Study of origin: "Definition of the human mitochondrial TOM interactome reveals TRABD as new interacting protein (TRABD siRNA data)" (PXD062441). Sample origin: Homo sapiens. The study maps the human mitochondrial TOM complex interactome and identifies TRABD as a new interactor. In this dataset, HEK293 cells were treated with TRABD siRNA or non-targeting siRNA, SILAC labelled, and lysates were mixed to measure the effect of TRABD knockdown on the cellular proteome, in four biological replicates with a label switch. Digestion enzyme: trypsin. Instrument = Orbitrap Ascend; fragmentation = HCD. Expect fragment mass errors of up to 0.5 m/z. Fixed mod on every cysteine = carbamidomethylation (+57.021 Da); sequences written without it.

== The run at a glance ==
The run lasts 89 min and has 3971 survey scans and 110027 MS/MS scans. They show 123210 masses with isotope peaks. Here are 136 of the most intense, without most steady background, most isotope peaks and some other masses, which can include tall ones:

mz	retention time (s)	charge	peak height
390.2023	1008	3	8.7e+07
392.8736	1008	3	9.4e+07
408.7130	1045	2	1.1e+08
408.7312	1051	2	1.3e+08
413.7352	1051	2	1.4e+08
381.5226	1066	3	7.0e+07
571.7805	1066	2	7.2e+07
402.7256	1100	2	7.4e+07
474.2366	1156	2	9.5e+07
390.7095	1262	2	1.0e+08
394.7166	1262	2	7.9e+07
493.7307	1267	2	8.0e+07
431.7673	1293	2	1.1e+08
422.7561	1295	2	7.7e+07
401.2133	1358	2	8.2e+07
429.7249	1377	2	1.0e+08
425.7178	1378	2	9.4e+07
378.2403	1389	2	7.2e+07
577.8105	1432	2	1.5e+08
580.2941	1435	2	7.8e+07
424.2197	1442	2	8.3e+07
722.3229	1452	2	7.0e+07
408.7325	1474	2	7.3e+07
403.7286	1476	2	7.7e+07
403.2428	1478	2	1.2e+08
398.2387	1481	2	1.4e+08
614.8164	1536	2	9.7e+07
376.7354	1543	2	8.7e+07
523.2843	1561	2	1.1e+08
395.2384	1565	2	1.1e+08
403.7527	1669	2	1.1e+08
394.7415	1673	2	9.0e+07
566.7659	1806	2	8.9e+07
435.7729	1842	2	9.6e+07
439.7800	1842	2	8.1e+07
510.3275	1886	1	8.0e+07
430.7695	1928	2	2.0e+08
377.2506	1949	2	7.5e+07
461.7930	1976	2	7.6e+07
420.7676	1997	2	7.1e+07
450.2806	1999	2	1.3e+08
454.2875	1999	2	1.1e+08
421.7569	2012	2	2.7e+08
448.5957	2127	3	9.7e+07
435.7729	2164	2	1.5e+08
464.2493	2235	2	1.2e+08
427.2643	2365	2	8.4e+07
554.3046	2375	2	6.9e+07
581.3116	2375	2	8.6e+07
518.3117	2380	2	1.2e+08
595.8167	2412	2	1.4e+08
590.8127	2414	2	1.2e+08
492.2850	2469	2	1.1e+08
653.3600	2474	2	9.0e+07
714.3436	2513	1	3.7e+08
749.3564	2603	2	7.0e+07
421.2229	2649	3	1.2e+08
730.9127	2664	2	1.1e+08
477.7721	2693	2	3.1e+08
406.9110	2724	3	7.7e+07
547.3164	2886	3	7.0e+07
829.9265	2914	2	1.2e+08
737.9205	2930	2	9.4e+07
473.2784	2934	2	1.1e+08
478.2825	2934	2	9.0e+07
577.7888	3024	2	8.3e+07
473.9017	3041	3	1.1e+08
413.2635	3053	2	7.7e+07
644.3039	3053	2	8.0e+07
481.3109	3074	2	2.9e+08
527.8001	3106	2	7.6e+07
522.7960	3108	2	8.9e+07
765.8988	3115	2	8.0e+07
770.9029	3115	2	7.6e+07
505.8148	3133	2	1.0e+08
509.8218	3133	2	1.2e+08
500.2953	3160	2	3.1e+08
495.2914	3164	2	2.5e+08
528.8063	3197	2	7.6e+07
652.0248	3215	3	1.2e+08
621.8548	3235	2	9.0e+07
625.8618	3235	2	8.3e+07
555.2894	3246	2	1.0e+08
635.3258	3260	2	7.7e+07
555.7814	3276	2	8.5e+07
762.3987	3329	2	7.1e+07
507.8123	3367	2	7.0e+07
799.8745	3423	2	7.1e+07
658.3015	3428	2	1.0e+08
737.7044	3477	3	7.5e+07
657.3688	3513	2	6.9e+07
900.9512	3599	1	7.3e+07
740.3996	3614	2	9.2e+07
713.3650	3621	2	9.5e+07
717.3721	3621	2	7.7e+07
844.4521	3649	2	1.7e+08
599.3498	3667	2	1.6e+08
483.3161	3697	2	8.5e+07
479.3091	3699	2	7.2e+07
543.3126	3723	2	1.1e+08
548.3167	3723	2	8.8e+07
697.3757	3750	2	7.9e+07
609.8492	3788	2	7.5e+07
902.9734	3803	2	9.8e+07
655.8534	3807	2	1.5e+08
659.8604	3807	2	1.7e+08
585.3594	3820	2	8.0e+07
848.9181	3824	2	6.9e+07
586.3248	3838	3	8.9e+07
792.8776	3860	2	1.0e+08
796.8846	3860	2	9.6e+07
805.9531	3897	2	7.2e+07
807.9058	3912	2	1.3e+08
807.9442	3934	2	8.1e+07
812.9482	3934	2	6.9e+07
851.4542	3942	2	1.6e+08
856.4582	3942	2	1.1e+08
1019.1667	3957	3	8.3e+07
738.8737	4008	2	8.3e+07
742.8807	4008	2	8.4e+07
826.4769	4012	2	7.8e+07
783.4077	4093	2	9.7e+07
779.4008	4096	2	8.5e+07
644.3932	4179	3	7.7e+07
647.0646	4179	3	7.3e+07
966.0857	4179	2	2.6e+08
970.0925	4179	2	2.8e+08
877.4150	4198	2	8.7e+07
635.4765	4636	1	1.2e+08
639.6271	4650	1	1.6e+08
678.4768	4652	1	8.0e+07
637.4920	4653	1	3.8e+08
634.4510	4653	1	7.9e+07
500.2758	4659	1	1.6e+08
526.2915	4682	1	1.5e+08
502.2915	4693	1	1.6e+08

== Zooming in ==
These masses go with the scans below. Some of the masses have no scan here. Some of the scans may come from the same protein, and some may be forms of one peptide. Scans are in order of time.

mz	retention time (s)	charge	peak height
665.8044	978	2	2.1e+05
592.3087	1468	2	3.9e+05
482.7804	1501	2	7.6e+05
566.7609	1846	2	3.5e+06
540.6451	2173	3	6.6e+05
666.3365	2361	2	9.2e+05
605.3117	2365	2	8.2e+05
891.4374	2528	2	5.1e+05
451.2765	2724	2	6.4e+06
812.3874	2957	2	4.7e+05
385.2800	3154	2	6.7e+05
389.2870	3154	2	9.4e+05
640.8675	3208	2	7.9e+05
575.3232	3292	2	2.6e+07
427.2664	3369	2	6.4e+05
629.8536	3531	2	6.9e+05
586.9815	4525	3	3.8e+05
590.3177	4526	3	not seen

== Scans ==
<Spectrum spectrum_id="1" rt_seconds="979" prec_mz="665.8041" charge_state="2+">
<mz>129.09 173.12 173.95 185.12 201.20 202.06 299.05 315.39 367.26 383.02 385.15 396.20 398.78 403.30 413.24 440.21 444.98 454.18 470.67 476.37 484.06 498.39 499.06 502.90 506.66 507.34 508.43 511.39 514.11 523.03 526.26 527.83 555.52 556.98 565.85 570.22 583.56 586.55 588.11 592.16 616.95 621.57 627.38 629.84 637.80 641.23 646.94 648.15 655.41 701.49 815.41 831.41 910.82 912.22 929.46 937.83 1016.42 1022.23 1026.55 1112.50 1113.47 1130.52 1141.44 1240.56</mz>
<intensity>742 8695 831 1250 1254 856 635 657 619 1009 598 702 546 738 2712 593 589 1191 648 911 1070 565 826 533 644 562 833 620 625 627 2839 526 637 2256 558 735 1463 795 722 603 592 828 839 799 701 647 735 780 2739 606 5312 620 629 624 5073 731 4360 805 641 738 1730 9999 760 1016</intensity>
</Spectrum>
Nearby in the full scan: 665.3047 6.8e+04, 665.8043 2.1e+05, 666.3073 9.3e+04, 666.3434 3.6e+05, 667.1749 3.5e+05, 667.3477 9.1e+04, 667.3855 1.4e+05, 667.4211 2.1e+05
Annotated peaks:
m/z 185.12: y1
m/z 413.24: y3
m/z 526.26: y4
m/z 655.41: y5
m/z 815.41: y6
m/z 929.46: y7
m/z 1016.42: y8
m/z 1130.52: y9
m/z 565.85: y9(2+)
m/z 201.20: b2
m/z 396.20: y3-17
m/z 1112.50: y9-18
m/z 1113.47: y9-17
m/z 556.98: y9-18(2+)
m/z 385.15: b4-17
m/z 498.39: b5-18
m/z 173.12: a2
Match: TVNSNCEINNR[Label:13C(6)15N(4)]
Reliability: almost certain, 99%
From: Pericentriolar material 1 protein (PCM1, Q15154)

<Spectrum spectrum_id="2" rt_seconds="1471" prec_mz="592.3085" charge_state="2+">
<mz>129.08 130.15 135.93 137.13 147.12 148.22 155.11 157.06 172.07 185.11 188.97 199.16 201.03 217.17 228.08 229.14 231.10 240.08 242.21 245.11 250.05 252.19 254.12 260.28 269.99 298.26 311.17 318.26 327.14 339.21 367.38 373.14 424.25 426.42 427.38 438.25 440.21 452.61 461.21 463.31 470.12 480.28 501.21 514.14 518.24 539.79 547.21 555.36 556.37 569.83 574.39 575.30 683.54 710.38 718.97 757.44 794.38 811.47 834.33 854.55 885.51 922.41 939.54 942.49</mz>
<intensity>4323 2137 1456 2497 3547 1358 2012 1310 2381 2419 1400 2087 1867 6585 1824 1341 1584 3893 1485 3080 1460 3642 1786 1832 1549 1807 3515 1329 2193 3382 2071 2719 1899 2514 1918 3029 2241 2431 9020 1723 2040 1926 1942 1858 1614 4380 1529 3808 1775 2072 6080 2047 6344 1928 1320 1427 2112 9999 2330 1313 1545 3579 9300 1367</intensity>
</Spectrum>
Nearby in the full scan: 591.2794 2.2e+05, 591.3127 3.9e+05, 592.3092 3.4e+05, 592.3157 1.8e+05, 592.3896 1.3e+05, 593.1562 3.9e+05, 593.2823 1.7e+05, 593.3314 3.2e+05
Annotated peaks:
m/z 185.11: y1
m/z 298.26: y2
m/z 426.42: y3
m/z 555.36: y4
m/z 683.54: y5
m/z 811.47: y6
m/z 939.54: y7
m/z 245.11: b2
m/z 373.14: b3
m/z 501.21: b4
m/z 217.17: a2
m/z 556.37: y4 iso1
Match: MLQQQEQLR[Label:13C(6)15N(4)]
Reliability: almost certain, 99%
From: Pericentriolar material 1 protein (PCM1, Q15154)

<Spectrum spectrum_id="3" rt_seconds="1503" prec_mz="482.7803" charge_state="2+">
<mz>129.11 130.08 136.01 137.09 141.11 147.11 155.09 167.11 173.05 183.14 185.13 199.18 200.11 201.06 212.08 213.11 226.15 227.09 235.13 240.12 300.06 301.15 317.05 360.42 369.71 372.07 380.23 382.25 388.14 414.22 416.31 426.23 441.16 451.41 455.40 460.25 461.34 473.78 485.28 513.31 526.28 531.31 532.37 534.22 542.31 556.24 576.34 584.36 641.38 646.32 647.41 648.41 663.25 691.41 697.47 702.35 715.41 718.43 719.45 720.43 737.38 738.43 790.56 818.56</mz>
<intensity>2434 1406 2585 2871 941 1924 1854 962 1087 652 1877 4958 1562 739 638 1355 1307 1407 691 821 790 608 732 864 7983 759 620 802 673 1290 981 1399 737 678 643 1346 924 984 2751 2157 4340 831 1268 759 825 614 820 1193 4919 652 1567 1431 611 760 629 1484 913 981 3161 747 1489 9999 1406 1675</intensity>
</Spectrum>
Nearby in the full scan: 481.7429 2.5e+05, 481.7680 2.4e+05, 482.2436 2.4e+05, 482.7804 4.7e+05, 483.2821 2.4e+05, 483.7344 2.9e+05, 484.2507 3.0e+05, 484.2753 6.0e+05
Annotated peaks:
m/z 155.09: y1
m/z 226.15: y2
m/z 382.25: y4
m/z 526.28: y6
m/z 641.38: y7
m/z 738.43: y8
m/z 369.71: y8(2+)
m/z 426.23: y9(2+)
m/z 227.09: b2
m/z 137.09: y1-18
m/z 199.18: a2
m/z 473.78: precursor-18(2+)
Match: ILPDSGGVAK[Label:13C(6)15N(2)]
Reliability: almost certain, 99%
From: CCR4-NOT transcription complex subunit 1 (CNOT1, A5YKK6)

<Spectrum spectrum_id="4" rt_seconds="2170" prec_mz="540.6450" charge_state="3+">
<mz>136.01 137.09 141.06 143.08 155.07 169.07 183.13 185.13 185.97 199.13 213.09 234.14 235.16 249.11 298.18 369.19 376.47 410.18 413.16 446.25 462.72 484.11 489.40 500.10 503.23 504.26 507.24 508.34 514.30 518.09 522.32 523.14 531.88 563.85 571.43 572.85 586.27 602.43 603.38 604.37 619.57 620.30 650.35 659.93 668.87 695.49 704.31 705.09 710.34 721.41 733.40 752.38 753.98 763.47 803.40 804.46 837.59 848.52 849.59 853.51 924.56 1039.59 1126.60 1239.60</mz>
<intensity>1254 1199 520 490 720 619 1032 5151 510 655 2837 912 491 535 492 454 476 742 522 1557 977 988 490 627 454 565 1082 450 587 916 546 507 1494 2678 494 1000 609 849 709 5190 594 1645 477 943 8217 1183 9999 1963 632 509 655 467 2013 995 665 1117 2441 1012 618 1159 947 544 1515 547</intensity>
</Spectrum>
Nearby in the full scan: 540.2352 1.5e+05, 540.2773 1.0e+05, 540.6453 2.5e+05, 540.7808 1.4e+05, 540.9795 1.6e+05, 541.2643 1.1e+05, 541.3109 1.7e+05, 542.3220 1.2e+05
Annotated peaks:
m/z 185.13: y1
m/z 410.18: y3
m/z 507.24: y4
m/z 604.37: y5
m/z 837.59: y7
m/z 924.56: y8
m/z 462.72: y8(2+)
m/z 1039.59: y9
m/z 1126.60: y10
m/z 563.85: y10(2+)
m/z 1239.60: y11
m/z 620.30: y11(2+)
m/z 668.87: y12(2+)
m/z 446.25: y12(3+)
m/z 704.31: y13(2+)
m/z 753.98: y14(2+)
m/z 213.09: b2
m/z 586.27: y5-18
m/z 659.93: y12-18(2+)
m/z 695.49: y13-18(2+)
m/z 508.34: y4 iso1
Match: IVAPISDSPK[Label:13C(6)15N(2)]PPPQR[Label:13C(6)15N(4)]
Reliability: almost certain, 99%
From: 6-phosphogluconolactonase (PGLS, O95336)

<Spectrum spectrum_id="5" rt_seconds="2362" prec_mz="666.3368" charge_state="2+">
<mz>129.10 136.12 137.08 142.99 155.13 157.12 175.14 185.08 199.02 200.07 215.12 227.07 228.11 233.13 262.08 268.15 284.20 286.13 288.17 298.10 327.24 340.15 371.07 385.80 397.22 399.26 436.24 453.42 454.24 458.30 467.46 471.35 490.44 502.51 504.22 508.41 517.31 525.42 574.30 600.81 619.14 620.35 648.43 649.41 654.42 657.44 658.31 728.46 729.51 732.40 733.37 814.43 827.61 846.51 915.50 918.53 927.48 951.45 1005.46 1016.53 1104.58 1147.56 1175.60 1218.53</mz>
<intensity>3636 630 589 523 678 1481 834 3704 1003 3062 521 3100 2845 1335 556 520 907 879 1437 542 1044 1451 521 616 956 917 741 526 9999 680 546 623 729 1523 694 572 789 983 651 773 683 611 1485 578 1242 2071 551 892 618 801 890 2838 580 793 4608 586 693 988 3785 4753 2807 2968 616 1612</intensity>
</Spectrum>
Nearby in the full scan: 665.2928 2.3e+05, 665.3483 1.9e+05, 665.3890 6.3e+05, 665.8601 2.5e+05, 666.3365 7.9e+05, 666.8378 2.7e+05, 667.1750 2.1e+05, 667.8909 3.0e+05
Annotated peaks:
m/z 284.20: y2
m/z 397.22: y3
m/z 525.42: y4
m/z 654.42: y5
m/z 814.43: y6
m/z 915.50: y7
m/z 458.30: y7(2+)
m/z 1016.53: y8
m/z 574.30: y9(2+)
m/z 1218.53: y10
m/z 508.41: y4-17
m/z 600.81: y10-18(2+)
m/z 298.10: b3-18
m/z 399.26: b4-18
m/z 918.53: b8-17
m/z 157.12: a2
m/z 288.17: a3
m/z 185.08: y1 or b2
m/z 1147.56: y9 or b10
m/z 657.44: precursor-18(2+)
Match: IAMTTCEQIVR[Label:13C(6)15N(4)]
Reliability: almost certain, 99%
From: CCR4-NOT transcription complex subunit 1 (CNOT1, A5YKK6)

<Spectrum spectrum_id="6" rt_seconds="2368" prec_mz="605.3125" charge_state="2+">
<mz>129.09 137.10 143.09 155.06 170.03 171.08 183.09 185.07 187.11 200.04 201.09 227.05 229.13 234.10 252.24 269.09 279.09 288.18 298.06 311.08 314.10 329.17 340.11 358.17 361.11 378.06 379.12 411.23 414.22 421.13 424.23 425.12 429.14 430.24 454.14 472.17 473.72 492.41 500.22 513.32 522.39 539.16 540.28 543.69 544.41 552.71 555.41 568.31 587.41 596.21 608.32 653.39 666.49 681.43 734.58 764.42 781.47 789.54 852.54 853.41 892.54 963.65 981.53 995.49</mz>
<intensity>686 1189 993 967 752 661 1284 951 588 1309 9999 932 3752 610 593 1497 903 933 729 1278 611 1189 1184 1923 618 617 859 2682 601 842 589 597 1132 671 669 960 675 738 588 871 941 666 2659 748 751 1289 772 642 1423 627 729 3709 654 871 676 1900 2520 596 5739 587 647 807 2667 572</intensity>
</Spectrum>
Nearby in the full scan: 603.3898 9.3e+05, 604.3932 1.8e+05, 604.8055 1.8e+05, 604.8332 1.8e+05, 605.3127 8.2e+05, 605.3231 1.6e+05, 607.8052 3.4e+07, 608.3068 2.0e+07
Annotated peaks:
m/z 155.06: y1
m/z 269.09: y2
m/z 540.28: y5
m/z 653.39: y6
m/z 781.47: y7
m/z 852.54: y8
m/z 981.53: y9
m/z 229.13: b2
m/z 358.17: b3
m/z 429.14: b4
m/z 137.10: y1-18
m/z 252.24: y2-17
m/z 764.42: y7-17
m/z 539.16: b5-18
m/z 201.09: a2
m/z 340.11: b3-18 or y3
m/z 411.23: y4 or b4-18
Match: DLEAQIEAANK[Label:13C(6)15N(2)]
Reliability: almost certain, 99%
From: Myosin-10 (MYH10, P35580)

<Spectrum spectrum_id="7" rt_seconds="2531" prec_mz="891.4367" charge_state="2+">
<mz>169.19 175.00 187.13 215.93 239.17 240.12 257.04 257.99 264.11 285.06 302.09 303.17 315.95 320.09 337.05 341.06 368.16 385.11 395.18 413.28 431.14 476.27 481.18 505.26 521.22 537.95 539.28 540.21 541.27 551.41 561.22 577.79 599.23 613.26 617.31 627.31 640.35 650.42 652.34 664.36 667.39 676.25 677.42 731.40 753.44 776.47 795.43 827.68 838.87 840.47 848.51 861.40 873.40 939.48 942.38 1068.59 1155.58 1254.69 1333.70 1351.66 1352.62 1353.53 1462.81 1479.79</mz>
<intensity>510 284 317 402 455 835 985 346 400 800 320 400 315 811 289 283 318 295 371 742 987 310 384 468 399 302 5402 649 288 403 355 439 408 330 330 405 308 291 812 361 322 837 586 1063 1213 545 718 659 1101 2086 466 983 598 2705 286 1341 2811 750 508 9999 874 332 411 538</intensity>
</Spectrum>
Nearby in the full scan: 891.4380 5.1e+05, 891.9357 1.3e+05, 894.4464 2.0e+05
Annotated peaks:
m/z 539.28: y4
m/z 652.34: y5
m/z 753.44: y6
m/z 840.47: y7
m/z 939.48: y8
m/z 1068.59: y9
m/z 1155.58: y10
m/z 1254.69: y11
m/z 1351.66: y12
m/z 676.25: y12(2+)
m/z 1479.79: y13
m/z 175.00: b2
m/z 303.17: b3
m/z 431.14: b4
m/z 627.31: b6
m/z 942.38: b9
m/z 264.11: y2-18
m/z 521.22: y4-18
m/z 1333.70: y12-18
m/z 1462.81: y13-17
m/z 731.40: y13-18(2+)
m/z 838.87: y15-18(2+)
m/z 285.06: b3-18
m/z 413.28: b4-18
m/z 540.21: y4 iso1
m/z 1352.62: y12 iso1
Match: SSQQPVSEVSTIPCPR[Label:13C(6)15N(4)]
Reliability: almost certain, 99%
From: Pericentriolar material 1 protein (PCM1, Q15154)

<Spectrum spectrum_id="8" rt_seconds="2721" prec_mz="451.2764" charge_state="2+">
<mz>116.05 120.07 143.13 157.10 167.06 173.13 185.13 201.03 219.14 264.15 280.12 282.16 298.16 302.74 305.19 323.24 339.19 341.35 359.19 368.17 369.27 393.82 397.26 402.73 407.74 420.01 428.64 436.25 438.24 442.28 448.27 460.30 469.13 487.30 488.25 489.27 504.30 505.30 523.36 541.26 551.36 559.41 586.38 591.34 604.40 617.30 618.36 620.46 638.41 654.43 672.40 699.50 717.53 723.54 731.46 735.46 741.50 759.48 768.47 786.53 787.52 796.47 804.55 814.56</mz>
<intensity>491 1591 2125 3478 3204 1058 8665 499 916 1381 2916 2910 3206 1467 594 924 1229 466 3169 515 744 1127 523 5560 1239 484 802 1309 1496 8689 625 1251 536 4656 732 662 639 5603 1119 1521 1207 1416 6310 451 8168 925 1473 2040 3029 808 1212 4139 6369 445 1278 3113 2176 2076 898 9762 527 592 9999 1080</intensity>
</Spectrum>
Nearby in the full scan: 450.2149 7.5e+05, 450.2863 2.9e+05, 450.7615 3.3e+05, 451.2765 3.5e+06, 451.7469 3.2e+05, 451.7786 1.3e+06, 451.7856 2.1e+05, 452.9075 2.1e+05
Annotated peaks:
m/z 185.13: y1
m/z 298.16: y2
m/z 541.26: y5
m/z 638.41: y6
m/z 735.46: y7
m/z 368.17: y7(2+)
m/z 264.15: b2
m/z 460.30: b4
m/z 604.40: b6
m/z 302.74: b6(2+)
m/z 717.53: b7
m/z 167.06: y1-18
m/z 280.12: y2-18
m/z 523.36: y5-18
m/z 586.38: b6-18
m/z 359.19: b7(2+) or y7-18(2+)
Match: R[Label:13C(6)15N(4)]PPVSGLR[Label:13C(6)15N(4)]
Reliability: almost certain, 99%
From: Adenomatous polyposis coli protein 2 (APC2, O95996)

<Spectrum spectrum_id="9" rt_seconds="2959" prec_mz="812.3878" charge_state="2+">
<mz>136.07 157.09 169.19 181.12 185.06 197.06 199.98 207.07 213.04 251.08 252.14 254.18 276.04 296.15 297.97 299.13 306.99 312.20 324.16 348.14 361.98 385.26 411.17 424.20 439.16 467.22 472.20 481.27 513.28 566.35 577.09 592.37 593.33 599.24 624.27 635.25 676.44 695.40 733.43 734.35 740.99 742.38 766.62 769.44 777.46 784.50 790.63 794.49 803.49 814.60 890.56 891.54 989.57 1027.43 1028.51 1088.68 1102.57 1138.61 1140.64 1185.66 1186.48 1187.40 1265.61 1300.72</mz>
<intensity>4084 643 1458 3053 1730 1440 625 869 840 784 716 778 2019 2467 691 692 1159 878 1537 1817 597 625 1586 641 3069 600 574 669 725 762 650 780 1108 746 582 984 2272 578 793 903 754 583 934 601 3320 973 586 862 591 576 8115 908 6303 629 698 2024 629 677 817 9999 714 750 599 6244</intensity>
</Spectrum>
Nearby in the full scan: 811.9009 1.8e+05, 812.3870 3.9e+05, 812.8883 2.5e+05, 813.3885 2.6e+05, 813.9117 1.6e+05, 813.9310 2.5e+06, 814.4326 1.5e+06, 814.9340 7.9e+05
Annotated peaks:
m/z 185.06: y1
m/z 385.26: y3
m/z 513.28: y4
m/z 676.44: y5
m/z 777.46: y6
m/z 890.56: y7
m/z 989.57: y8
m/z 1088.68: y9
m/z 1185.66: y10
m/z 593.33: y10(2+)
m/z 1300.72: y11
m/z 324.16: b2
m/z 439.16: b3
m/z 635.25: b5
m/z 734.35: b6
m/z 296.15: a2
m/z 411.17: a3
m/z 803.49: precursor-18(2+)
m/z 891.54: y7 iso1
m/z 1186.48: y10 iso1
Match: YCDPVVLTYQAER[Label:13C(6)15N(4)]
Reliability: almost certain, 99%
From: CCR4-NOT transcription complex subunit 1 (CNOT1, A5YKK6)

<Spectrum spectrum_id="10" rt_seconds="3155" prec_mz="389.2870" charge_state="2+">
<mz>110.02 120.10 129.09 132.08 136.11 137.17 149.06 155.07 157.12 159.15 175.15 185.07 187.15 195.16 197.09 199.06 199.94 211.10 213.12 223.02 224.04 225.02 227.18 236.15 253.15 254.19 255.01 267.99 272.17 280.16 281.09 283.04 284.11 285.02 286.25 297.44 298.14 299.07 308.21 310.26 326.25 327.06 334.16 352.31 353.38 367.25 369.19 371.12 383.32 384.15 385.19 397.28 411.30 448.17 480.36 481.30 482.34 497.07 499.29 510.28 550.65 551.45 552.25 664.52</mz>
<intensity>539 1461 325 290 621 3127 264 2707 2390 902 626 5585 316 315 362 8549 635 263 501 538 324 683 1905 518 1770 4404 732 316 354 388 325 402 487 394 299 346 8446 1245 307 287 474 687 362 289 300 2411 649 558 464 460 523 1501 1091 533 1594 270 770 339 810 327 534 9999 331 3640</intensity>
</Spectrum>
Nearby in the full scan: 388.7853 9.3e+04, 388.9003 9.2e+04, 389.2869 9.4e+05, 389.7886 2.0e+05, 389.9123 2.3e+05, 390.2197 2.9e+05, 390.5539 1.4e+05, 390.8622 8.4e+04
Annotated peaks:
m/z 155.07: y1
m/z 254.19: y2
m/z 367.25: y3
m/z 480.36: y4
m/z 551.45: y5
m/z 664.52: y6
m/z 227.18: b2
m/z 298.14: b3
m/z 411.30: b4
m/z 137.17: y1-18
m/z 236.15: y2-18
m/z 280.16: b3-18
m/z 199.06: a2
m/z 383.32: a4
m/z 481.30: y4 iso1
Match: LIALLVK[Label:13C(6)15N(2)]
Reliability: almost certain, 99%
From: CCR4-NOT transcription complex subunit 1 (CNOT1, A5YKK6)

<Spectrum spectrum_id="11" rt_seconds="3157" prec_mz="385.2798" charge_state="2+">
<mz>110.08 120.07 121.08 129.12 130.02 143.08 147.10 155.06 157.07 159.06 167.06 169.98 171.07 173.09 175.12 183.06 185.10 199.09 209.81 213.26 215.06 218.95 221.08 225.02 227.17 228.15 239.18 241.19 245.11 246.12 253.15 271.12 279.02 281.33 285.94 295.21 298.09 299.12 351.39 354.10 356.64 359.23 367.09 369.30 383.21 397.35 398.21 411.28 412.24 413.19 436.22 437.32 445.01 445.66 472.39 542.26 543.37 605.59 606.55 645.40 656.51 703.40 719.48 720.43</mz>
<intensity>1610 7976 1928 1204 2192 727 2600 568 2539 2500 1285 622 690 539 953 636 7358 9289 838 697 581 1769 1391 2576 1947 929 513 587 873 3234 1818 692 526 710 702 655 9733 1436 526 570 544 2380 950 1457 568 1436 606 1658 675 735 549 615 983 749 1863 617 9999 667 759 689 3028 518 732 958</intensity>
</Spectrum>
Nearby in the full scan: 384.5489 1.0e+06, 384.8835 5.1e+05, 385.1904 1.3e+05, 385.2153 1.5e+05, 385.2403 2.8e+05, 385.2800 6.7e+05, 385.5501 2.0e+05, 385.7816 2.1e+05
Relative to scan 10, the neutral mass is about 8.01 Da lighter. Recurring here: scan 10's b2, b3 and b4. Moved by the same mass: scan 10's y1 to 147.10, y2 to 246.12, y3 to 359.23, y4 to 472.39, y5 to 543.37.
Annotated peaks:
m/z 147.10: y1
m/z 246.12: y2
m/z 359.23: y3
m/z 472.39: y4
m/z 543.37: y5
m/z 656.51: y6
m/z 227.17: b2
m/z 298.09: b3
m/z 411.28: b4
m/z 129.12: y1-18
m/z 199.09: a2
Match: LIALLVK
Reliability: almost certain, 99%
From: CCR4-NOT transcription complex subunit 1 (CNOT1, A5YKK6)

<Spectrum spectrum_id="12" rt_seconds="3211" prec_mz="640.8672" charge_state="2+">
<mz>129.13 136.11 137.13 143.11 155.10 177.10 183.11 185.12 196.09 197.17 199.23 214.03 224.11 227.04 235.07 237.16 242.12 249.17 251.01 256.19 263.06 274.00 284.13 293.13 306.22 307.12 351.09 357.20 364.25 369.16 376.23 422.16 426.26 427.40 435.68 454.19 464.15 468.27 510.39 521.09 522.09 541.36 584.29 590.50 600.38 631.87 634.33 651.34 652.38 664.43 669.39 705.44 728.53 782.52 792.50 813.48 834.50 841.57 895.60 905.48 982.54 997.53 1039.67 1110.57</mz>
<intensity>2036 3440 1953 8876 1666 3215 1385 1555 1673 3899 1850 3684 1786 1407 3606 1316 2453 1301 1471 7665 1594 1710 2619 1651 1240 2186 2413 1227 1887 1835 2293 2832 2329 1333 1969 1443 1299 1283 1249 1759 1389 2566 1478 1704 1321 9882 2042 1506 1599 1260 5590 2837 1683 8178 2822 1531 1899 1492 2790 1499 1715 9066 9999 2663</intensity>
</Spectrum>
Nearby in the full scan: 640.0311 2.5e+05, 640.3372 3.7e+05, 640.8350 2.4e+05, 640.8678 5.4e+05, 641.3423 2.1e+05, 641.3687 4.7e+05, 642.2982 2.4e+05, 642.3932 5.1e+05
Annotated peaks:
m/z 155.10: y1
m/z 426.26: y4
m/z 541.36: y5
m/z 669.39: y6
m/z 782.52: y7
m/z 895.60: y8
m/z 982.54: y9
m/z 1039.67: y10
m/z 242.12: b2
m/z 652.38: y6-17
m/z 224.11: b2-18
m/z 369.16: b4-17
m/z 631.87: precursor-18(2+)
Match: QLGSILQDSLAK[Label:13C(6)15N(2)]
Reliability: almost certain, 99%
From: Pericentriolar material 1 protein (PCM1, Q15154)

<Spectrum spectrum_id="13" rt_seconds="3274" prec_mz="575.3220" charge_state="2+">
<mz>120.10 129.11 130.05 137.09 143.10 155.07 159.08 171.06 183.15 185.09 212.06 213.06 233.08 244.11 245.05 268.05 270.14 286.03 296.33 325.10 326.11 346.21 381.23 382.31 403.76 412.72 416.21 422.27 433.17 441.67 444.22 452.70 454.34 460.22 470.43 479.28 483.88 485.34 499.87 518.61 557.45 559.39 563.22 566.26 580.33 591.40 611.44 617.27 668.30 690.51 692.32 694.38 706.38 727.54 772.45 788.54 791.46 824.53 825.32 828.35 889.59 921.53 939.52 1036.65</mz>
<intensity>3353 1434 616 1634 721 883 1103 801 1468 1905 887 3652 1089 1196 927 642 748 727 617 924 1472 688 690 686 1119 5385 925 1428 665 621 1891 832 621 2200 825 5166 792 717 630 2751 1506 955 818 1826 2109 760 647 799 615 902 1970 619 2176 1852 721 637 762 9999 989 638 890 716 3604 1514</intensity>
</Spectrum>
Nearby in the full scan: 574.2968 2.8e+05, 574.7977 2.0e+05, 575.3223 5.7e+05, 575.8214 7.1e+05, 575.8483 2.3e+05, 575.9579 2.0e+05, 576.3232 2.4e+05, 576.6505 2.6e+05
Annotated peaks:
m/z 155.07: y1
m/z 382.31: y3
m/z 479.28: y4
m/z 580.33: y5
m/z 727.54: y6
m/z 824.53: y7
m/z 412.72: y7(2+)
m/z 939.52: y8
m/z 470.43: y8(2+)
m/z 1036.65: y9
m/z 326.11: b3
m/z 137.09: y1-18
m/z 921.53: y8-18
m/z 183.15: a2
m/z 566.26: precursor-18(2+)
m/z 120.10: immonium F
Match: LPDPFTPNLK[Label:13C(6)15N(2)]
Reliability: almost certain, 99%
From: CCR4-NOT transcription complex subunit 1 (CNOT1, A5YKK6)

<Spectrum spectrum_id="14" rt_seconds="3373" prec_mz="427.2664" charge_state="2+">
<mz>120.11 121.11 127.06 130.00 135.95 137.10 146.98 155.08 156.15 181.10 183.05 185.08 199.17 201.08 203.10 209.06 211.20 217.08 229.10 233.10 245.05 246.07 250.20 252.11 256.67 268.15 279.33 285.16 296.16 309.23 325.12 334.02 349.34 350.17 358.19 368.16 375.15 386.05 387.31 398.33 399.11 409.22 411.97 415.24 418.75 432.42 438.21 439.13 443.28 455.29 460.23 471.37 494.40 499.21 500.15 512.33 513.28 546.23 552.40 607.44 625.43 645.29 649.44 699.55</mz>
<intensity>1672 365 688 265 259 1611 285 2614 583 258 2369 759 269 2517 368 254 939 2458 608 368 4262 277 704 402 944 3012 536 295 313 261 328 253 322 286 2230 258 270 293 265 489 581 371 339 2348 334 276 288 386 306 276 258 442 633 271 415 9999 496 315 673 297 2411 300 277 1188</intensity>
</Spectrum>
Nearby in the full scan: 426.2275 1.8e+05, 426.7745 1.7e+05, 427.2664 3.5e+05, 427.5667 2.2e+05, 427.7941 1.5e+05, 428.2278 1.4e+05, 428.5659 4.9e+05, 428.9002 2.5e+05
Annotated peaks:
m/z 155.08: y1
m/z 268.15: y2
m/z 415.24: y3
m/z 512.33: y4
m/z 256.67: y4(2+)
m/z 625.43: y5
m/z 229.10: b2
m/z 137.10: y1-18
m/z 250.20: y2-18
m/z 211.20: b2-18
m/z 201.08: a2
m/z 120.11: immonium F
m/z 513.28: y4 iso1
Match: EVIPFLK[Label:13C(6)15N(2)]
Reliability: almost certain, 99%
From: Pericentriolar material 1 protein (PCM1, Q15154) (or a close relative)

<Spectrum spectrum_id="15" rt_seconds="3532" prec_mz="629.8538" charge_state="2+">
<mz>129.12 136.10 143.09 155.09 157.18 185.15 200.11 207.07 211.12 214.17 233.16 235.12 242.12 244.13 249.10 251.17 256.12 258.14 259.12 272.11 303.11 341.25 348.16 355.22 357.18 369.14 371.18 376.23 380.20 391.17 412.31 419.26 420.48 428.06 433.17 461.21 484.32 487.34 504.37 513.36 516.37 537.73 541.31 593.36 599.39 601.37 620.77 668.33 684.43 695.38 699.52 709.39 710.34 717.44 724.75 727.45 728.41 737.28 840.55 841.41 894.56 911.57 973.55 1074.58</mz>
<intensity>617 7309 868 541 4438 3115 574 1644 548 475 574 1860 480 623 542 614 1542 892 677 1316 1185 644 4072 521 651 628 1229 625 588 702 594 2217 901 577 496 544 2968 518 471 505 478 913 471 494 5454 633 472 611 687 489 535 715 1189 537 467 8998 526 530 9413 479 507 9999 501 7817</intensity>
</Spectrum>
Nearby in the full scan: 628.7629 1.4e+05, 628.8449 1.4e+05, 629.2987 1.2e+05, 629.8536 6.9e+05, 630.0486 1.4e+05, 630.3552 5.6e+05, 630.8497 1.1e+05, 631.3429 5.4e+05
Annotated peaks:
m/z 272.11: y2
m/z 371.18: y3
m/z 484.32: y4
m/z 599.39: y5
m/z 727.45: y6
m/z 840.55: y7
m/z 911.57: y8
m/z 1074.58: y9
m/z 537.73: y9(2+)
m/z 348.16: b3
m/z 419.26: b4
m/z 709.39: y6-18
m/z 710.34: y6-17
m/z 894.56: y8-17
m/z 157.18: a2
m/z 391.17: a4
m/z 504.37: a5
m/z 185.15: y1 or b2
m/z 136.10: immonium Y
m/z 728.41: y6 iso1
m/z 841.41: y7 iso1
Match: ALYALQDIVSR[Label:13C(6)15N(4)]
Reliability: almost certain, 99%
From: Pericentriolar material 1 protein (PCM1, Q15154)

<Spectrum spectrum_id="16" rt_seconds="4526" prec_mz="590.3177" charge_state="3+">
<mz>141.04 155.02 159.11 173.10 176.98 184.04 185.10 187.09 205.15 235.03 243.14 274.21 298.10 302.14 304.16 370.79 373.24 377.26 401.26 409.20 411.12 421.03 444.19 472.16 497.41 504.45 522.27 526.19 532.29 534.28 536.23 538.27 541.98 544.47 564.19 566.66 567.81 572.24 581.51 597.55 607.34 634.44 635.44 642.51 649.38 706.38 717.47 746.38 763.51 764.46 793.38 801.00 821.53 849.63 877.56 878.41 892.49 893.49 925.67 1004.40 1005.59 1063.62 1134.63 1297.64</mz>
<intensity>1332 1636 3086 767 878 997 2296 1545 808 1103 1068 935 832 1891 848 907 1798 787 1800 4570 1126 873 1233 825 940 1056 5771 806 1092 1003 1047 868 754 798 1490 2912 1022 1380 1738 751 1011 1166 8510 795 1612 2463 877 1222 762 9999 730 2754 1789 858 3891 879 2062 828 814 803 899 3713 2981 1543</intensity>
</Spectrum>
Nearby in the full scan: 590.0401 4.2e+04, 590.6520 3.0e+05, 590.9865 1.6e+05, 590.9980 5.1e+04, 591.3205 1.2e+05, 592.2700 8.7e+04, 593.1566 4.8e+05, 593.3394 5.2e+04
Annotated peaks:
m/z 185.10: y1
m/z 409.20: y3
m/z 205.15: y3(2+)
m/z 522.27: y4
m/z 635.44: y5
m/z 764.46: y6
m/z 877.56: y7
m/z 1063.62: y8
m/z 532.29: y8(2+)
m/z 1297.64: y10
m/z 649.38: y10(2+)
m/z 801.00: y13(2+)
m/z 849.63: y14(2+)
m/z 373.24: b4
m/z 472.16: b5
m/z 706.38: b7
m/z 892.49: b8
m/z 1005.59: b9
m/z 793.38: b14(2+)
m/z 304.16: y2-18
m/z 763.51: y12-18(2+)
m/z 141.04: a2
m/z 607.34: a6
m/z 1134.63: y9 or b10
m/z 159.11: immonium W
m/z 878.41: y7 iso1
m/z 893.49: b8 iso1
Match: APGFVYAWLELISHR[Label:13C(6)15N(4)]
Reliability: almost certain, 99%
From: CCR4-NOT transcription complex subunit 1 (CNOT1, A5YKK6)

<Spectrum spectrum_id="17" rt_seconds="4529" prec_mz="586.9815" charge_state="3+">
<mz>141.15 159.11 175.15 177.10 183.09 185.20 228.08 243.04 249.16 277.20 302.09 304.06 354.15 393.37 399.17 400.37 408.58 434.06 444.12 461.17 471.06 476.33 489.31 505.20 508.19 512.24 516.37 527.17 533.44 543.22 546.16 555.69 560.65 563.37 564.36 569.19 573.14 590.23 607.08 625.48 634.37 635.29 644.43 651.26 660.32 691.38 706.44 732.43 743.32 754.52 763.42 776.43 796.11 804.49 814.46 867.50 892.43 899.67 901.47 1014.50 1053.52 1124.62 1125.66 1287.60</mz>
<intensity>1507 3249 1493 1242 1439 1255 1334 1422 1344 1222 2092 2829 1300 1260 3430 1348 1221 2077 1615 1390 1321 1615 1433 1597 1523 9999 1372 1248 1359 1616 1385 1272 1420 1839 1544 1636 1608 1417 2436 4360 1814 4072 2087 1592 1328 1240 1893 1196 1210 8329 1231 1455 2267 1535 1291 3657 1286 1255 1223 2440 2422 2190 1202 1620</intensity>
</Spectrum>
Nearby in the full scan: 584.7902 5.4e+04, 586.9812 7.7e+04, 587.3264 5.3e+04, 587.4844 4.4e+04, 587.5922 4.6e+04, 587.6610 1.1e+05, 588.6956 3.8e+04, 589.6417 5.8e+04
Compared with scan 16, the neutral mass is about 10.01 Da lighter. The peaks in common include scan 16's b7 and b8. Shifted by that mass: scan 16's y1 to 175.15, y3 to 399.17, y4 to 512.24, y5 to 625.48, y6 to 754.52.
Annotated peaks:
m/z 175.15: y1
m/z 399.17: y3
m/z 512.24: y4
m/z 625.48: y5
m/z 754.52: y6
m/z 867.50: y7
m/z 1053.52: y8
m/z 527.17: y8(2+)
m/z 1124.62: y9
m/z 1287.60: y10
m/z 644.43: y10(2+)
m/z 796.11: y13(2+)
m/z 635.29: b6
m/z 706.44: b7
m/z 354.15: b7(2+)
m/z 892.43: b8
m/z 141.15: a2
m/z 159.11: immonium W
m/z 1125.66: y9 iso1
Match: APGFVYAWLELISHR
Reliability: almost certain, 99%
From: CCR4-NOT transcription complex subunit 1 (CNOT1, A5YKK6)

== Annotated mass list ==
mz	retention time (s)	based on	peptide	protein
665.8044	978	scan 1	TVNSNCEINNR[Label:13C(6)15N(4)]	PCM1
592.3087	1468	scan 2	MLQQQEQLR[Label:13C(6)15N(4)]	PCM1
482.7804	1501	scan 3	ILPDSGGVAK[Label:13C(6)15N(2)]	CNOT1
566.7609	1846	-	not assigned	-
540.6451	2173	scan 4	IVAPISDSPK[Label:13C(6)15N(2)]PPPQR[Label:13C(6)15N(4)]	PGLS
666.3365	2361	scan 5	IAMTTCEQIVR[Label:13C(6)15N(4)]	CNOT1
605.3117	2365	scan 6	DLEAQIEAANK[Label:13C(6)15N(2)]	MYH10
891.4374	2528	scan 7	SSQQPVSEVSTIPCPR[Label:13C(6)15N(4)]	PCM1
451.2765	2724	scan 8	R[Label:13C(6)15N(4)]PPVSGLR[Label:13C(6)15N(4)]	APC2
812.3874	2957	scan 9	YCDPVVLTYQAER[Label:13C(6)15N(4)]	CNOT1
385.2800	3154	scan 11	LIALLVK	CNOT1
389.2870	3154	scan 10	LIALLVK[Label:13C(6)15N(2)]	CNOT1
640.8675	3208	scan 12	QLGSILQDSLAK[Label:13C(6)15N(2)]	PCM1
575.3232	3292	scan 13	LPDPFTPNLK[Label:13C(6)15N(2)]	CNOT1
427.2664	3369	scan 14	EVIPFLK[Label:13C(6)15N(2)]	PCM1 (or a close relative)
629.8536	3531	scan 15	ALYALQDIVSR[Label:13C(6)15N(4)]	PCM1
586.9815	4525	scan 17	APGFVYAWLELISHR	CNOT1
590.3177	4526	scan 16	APGFVYAWLELISHR[Label:13C(6)15N(4)]	CNOT1

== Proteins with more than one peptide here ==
- Scans 1, 2, 7, 12, 14 and 15: 6 peptides of Pericentriolar material 1 protein (PCM1, Q15154). These scans cover residues 286-294, 577-587, 1422-1432, 1572-1587, 1603-1609 and 1648-1659 of its 2024 residues. 1 of the peptides could also come from a close relative.
- Scans 3, 5, 9, 10, 11, 13, 16 and 17: 6 peptides of CCR4-NOT transcription complex subunit 1 (CNOT1, A5YKK6). These scans cover residues 239-248, 1415-1425, 1540-1552, 1942-1948, 2031-2045 and 2142-2151 of its 2376 residues.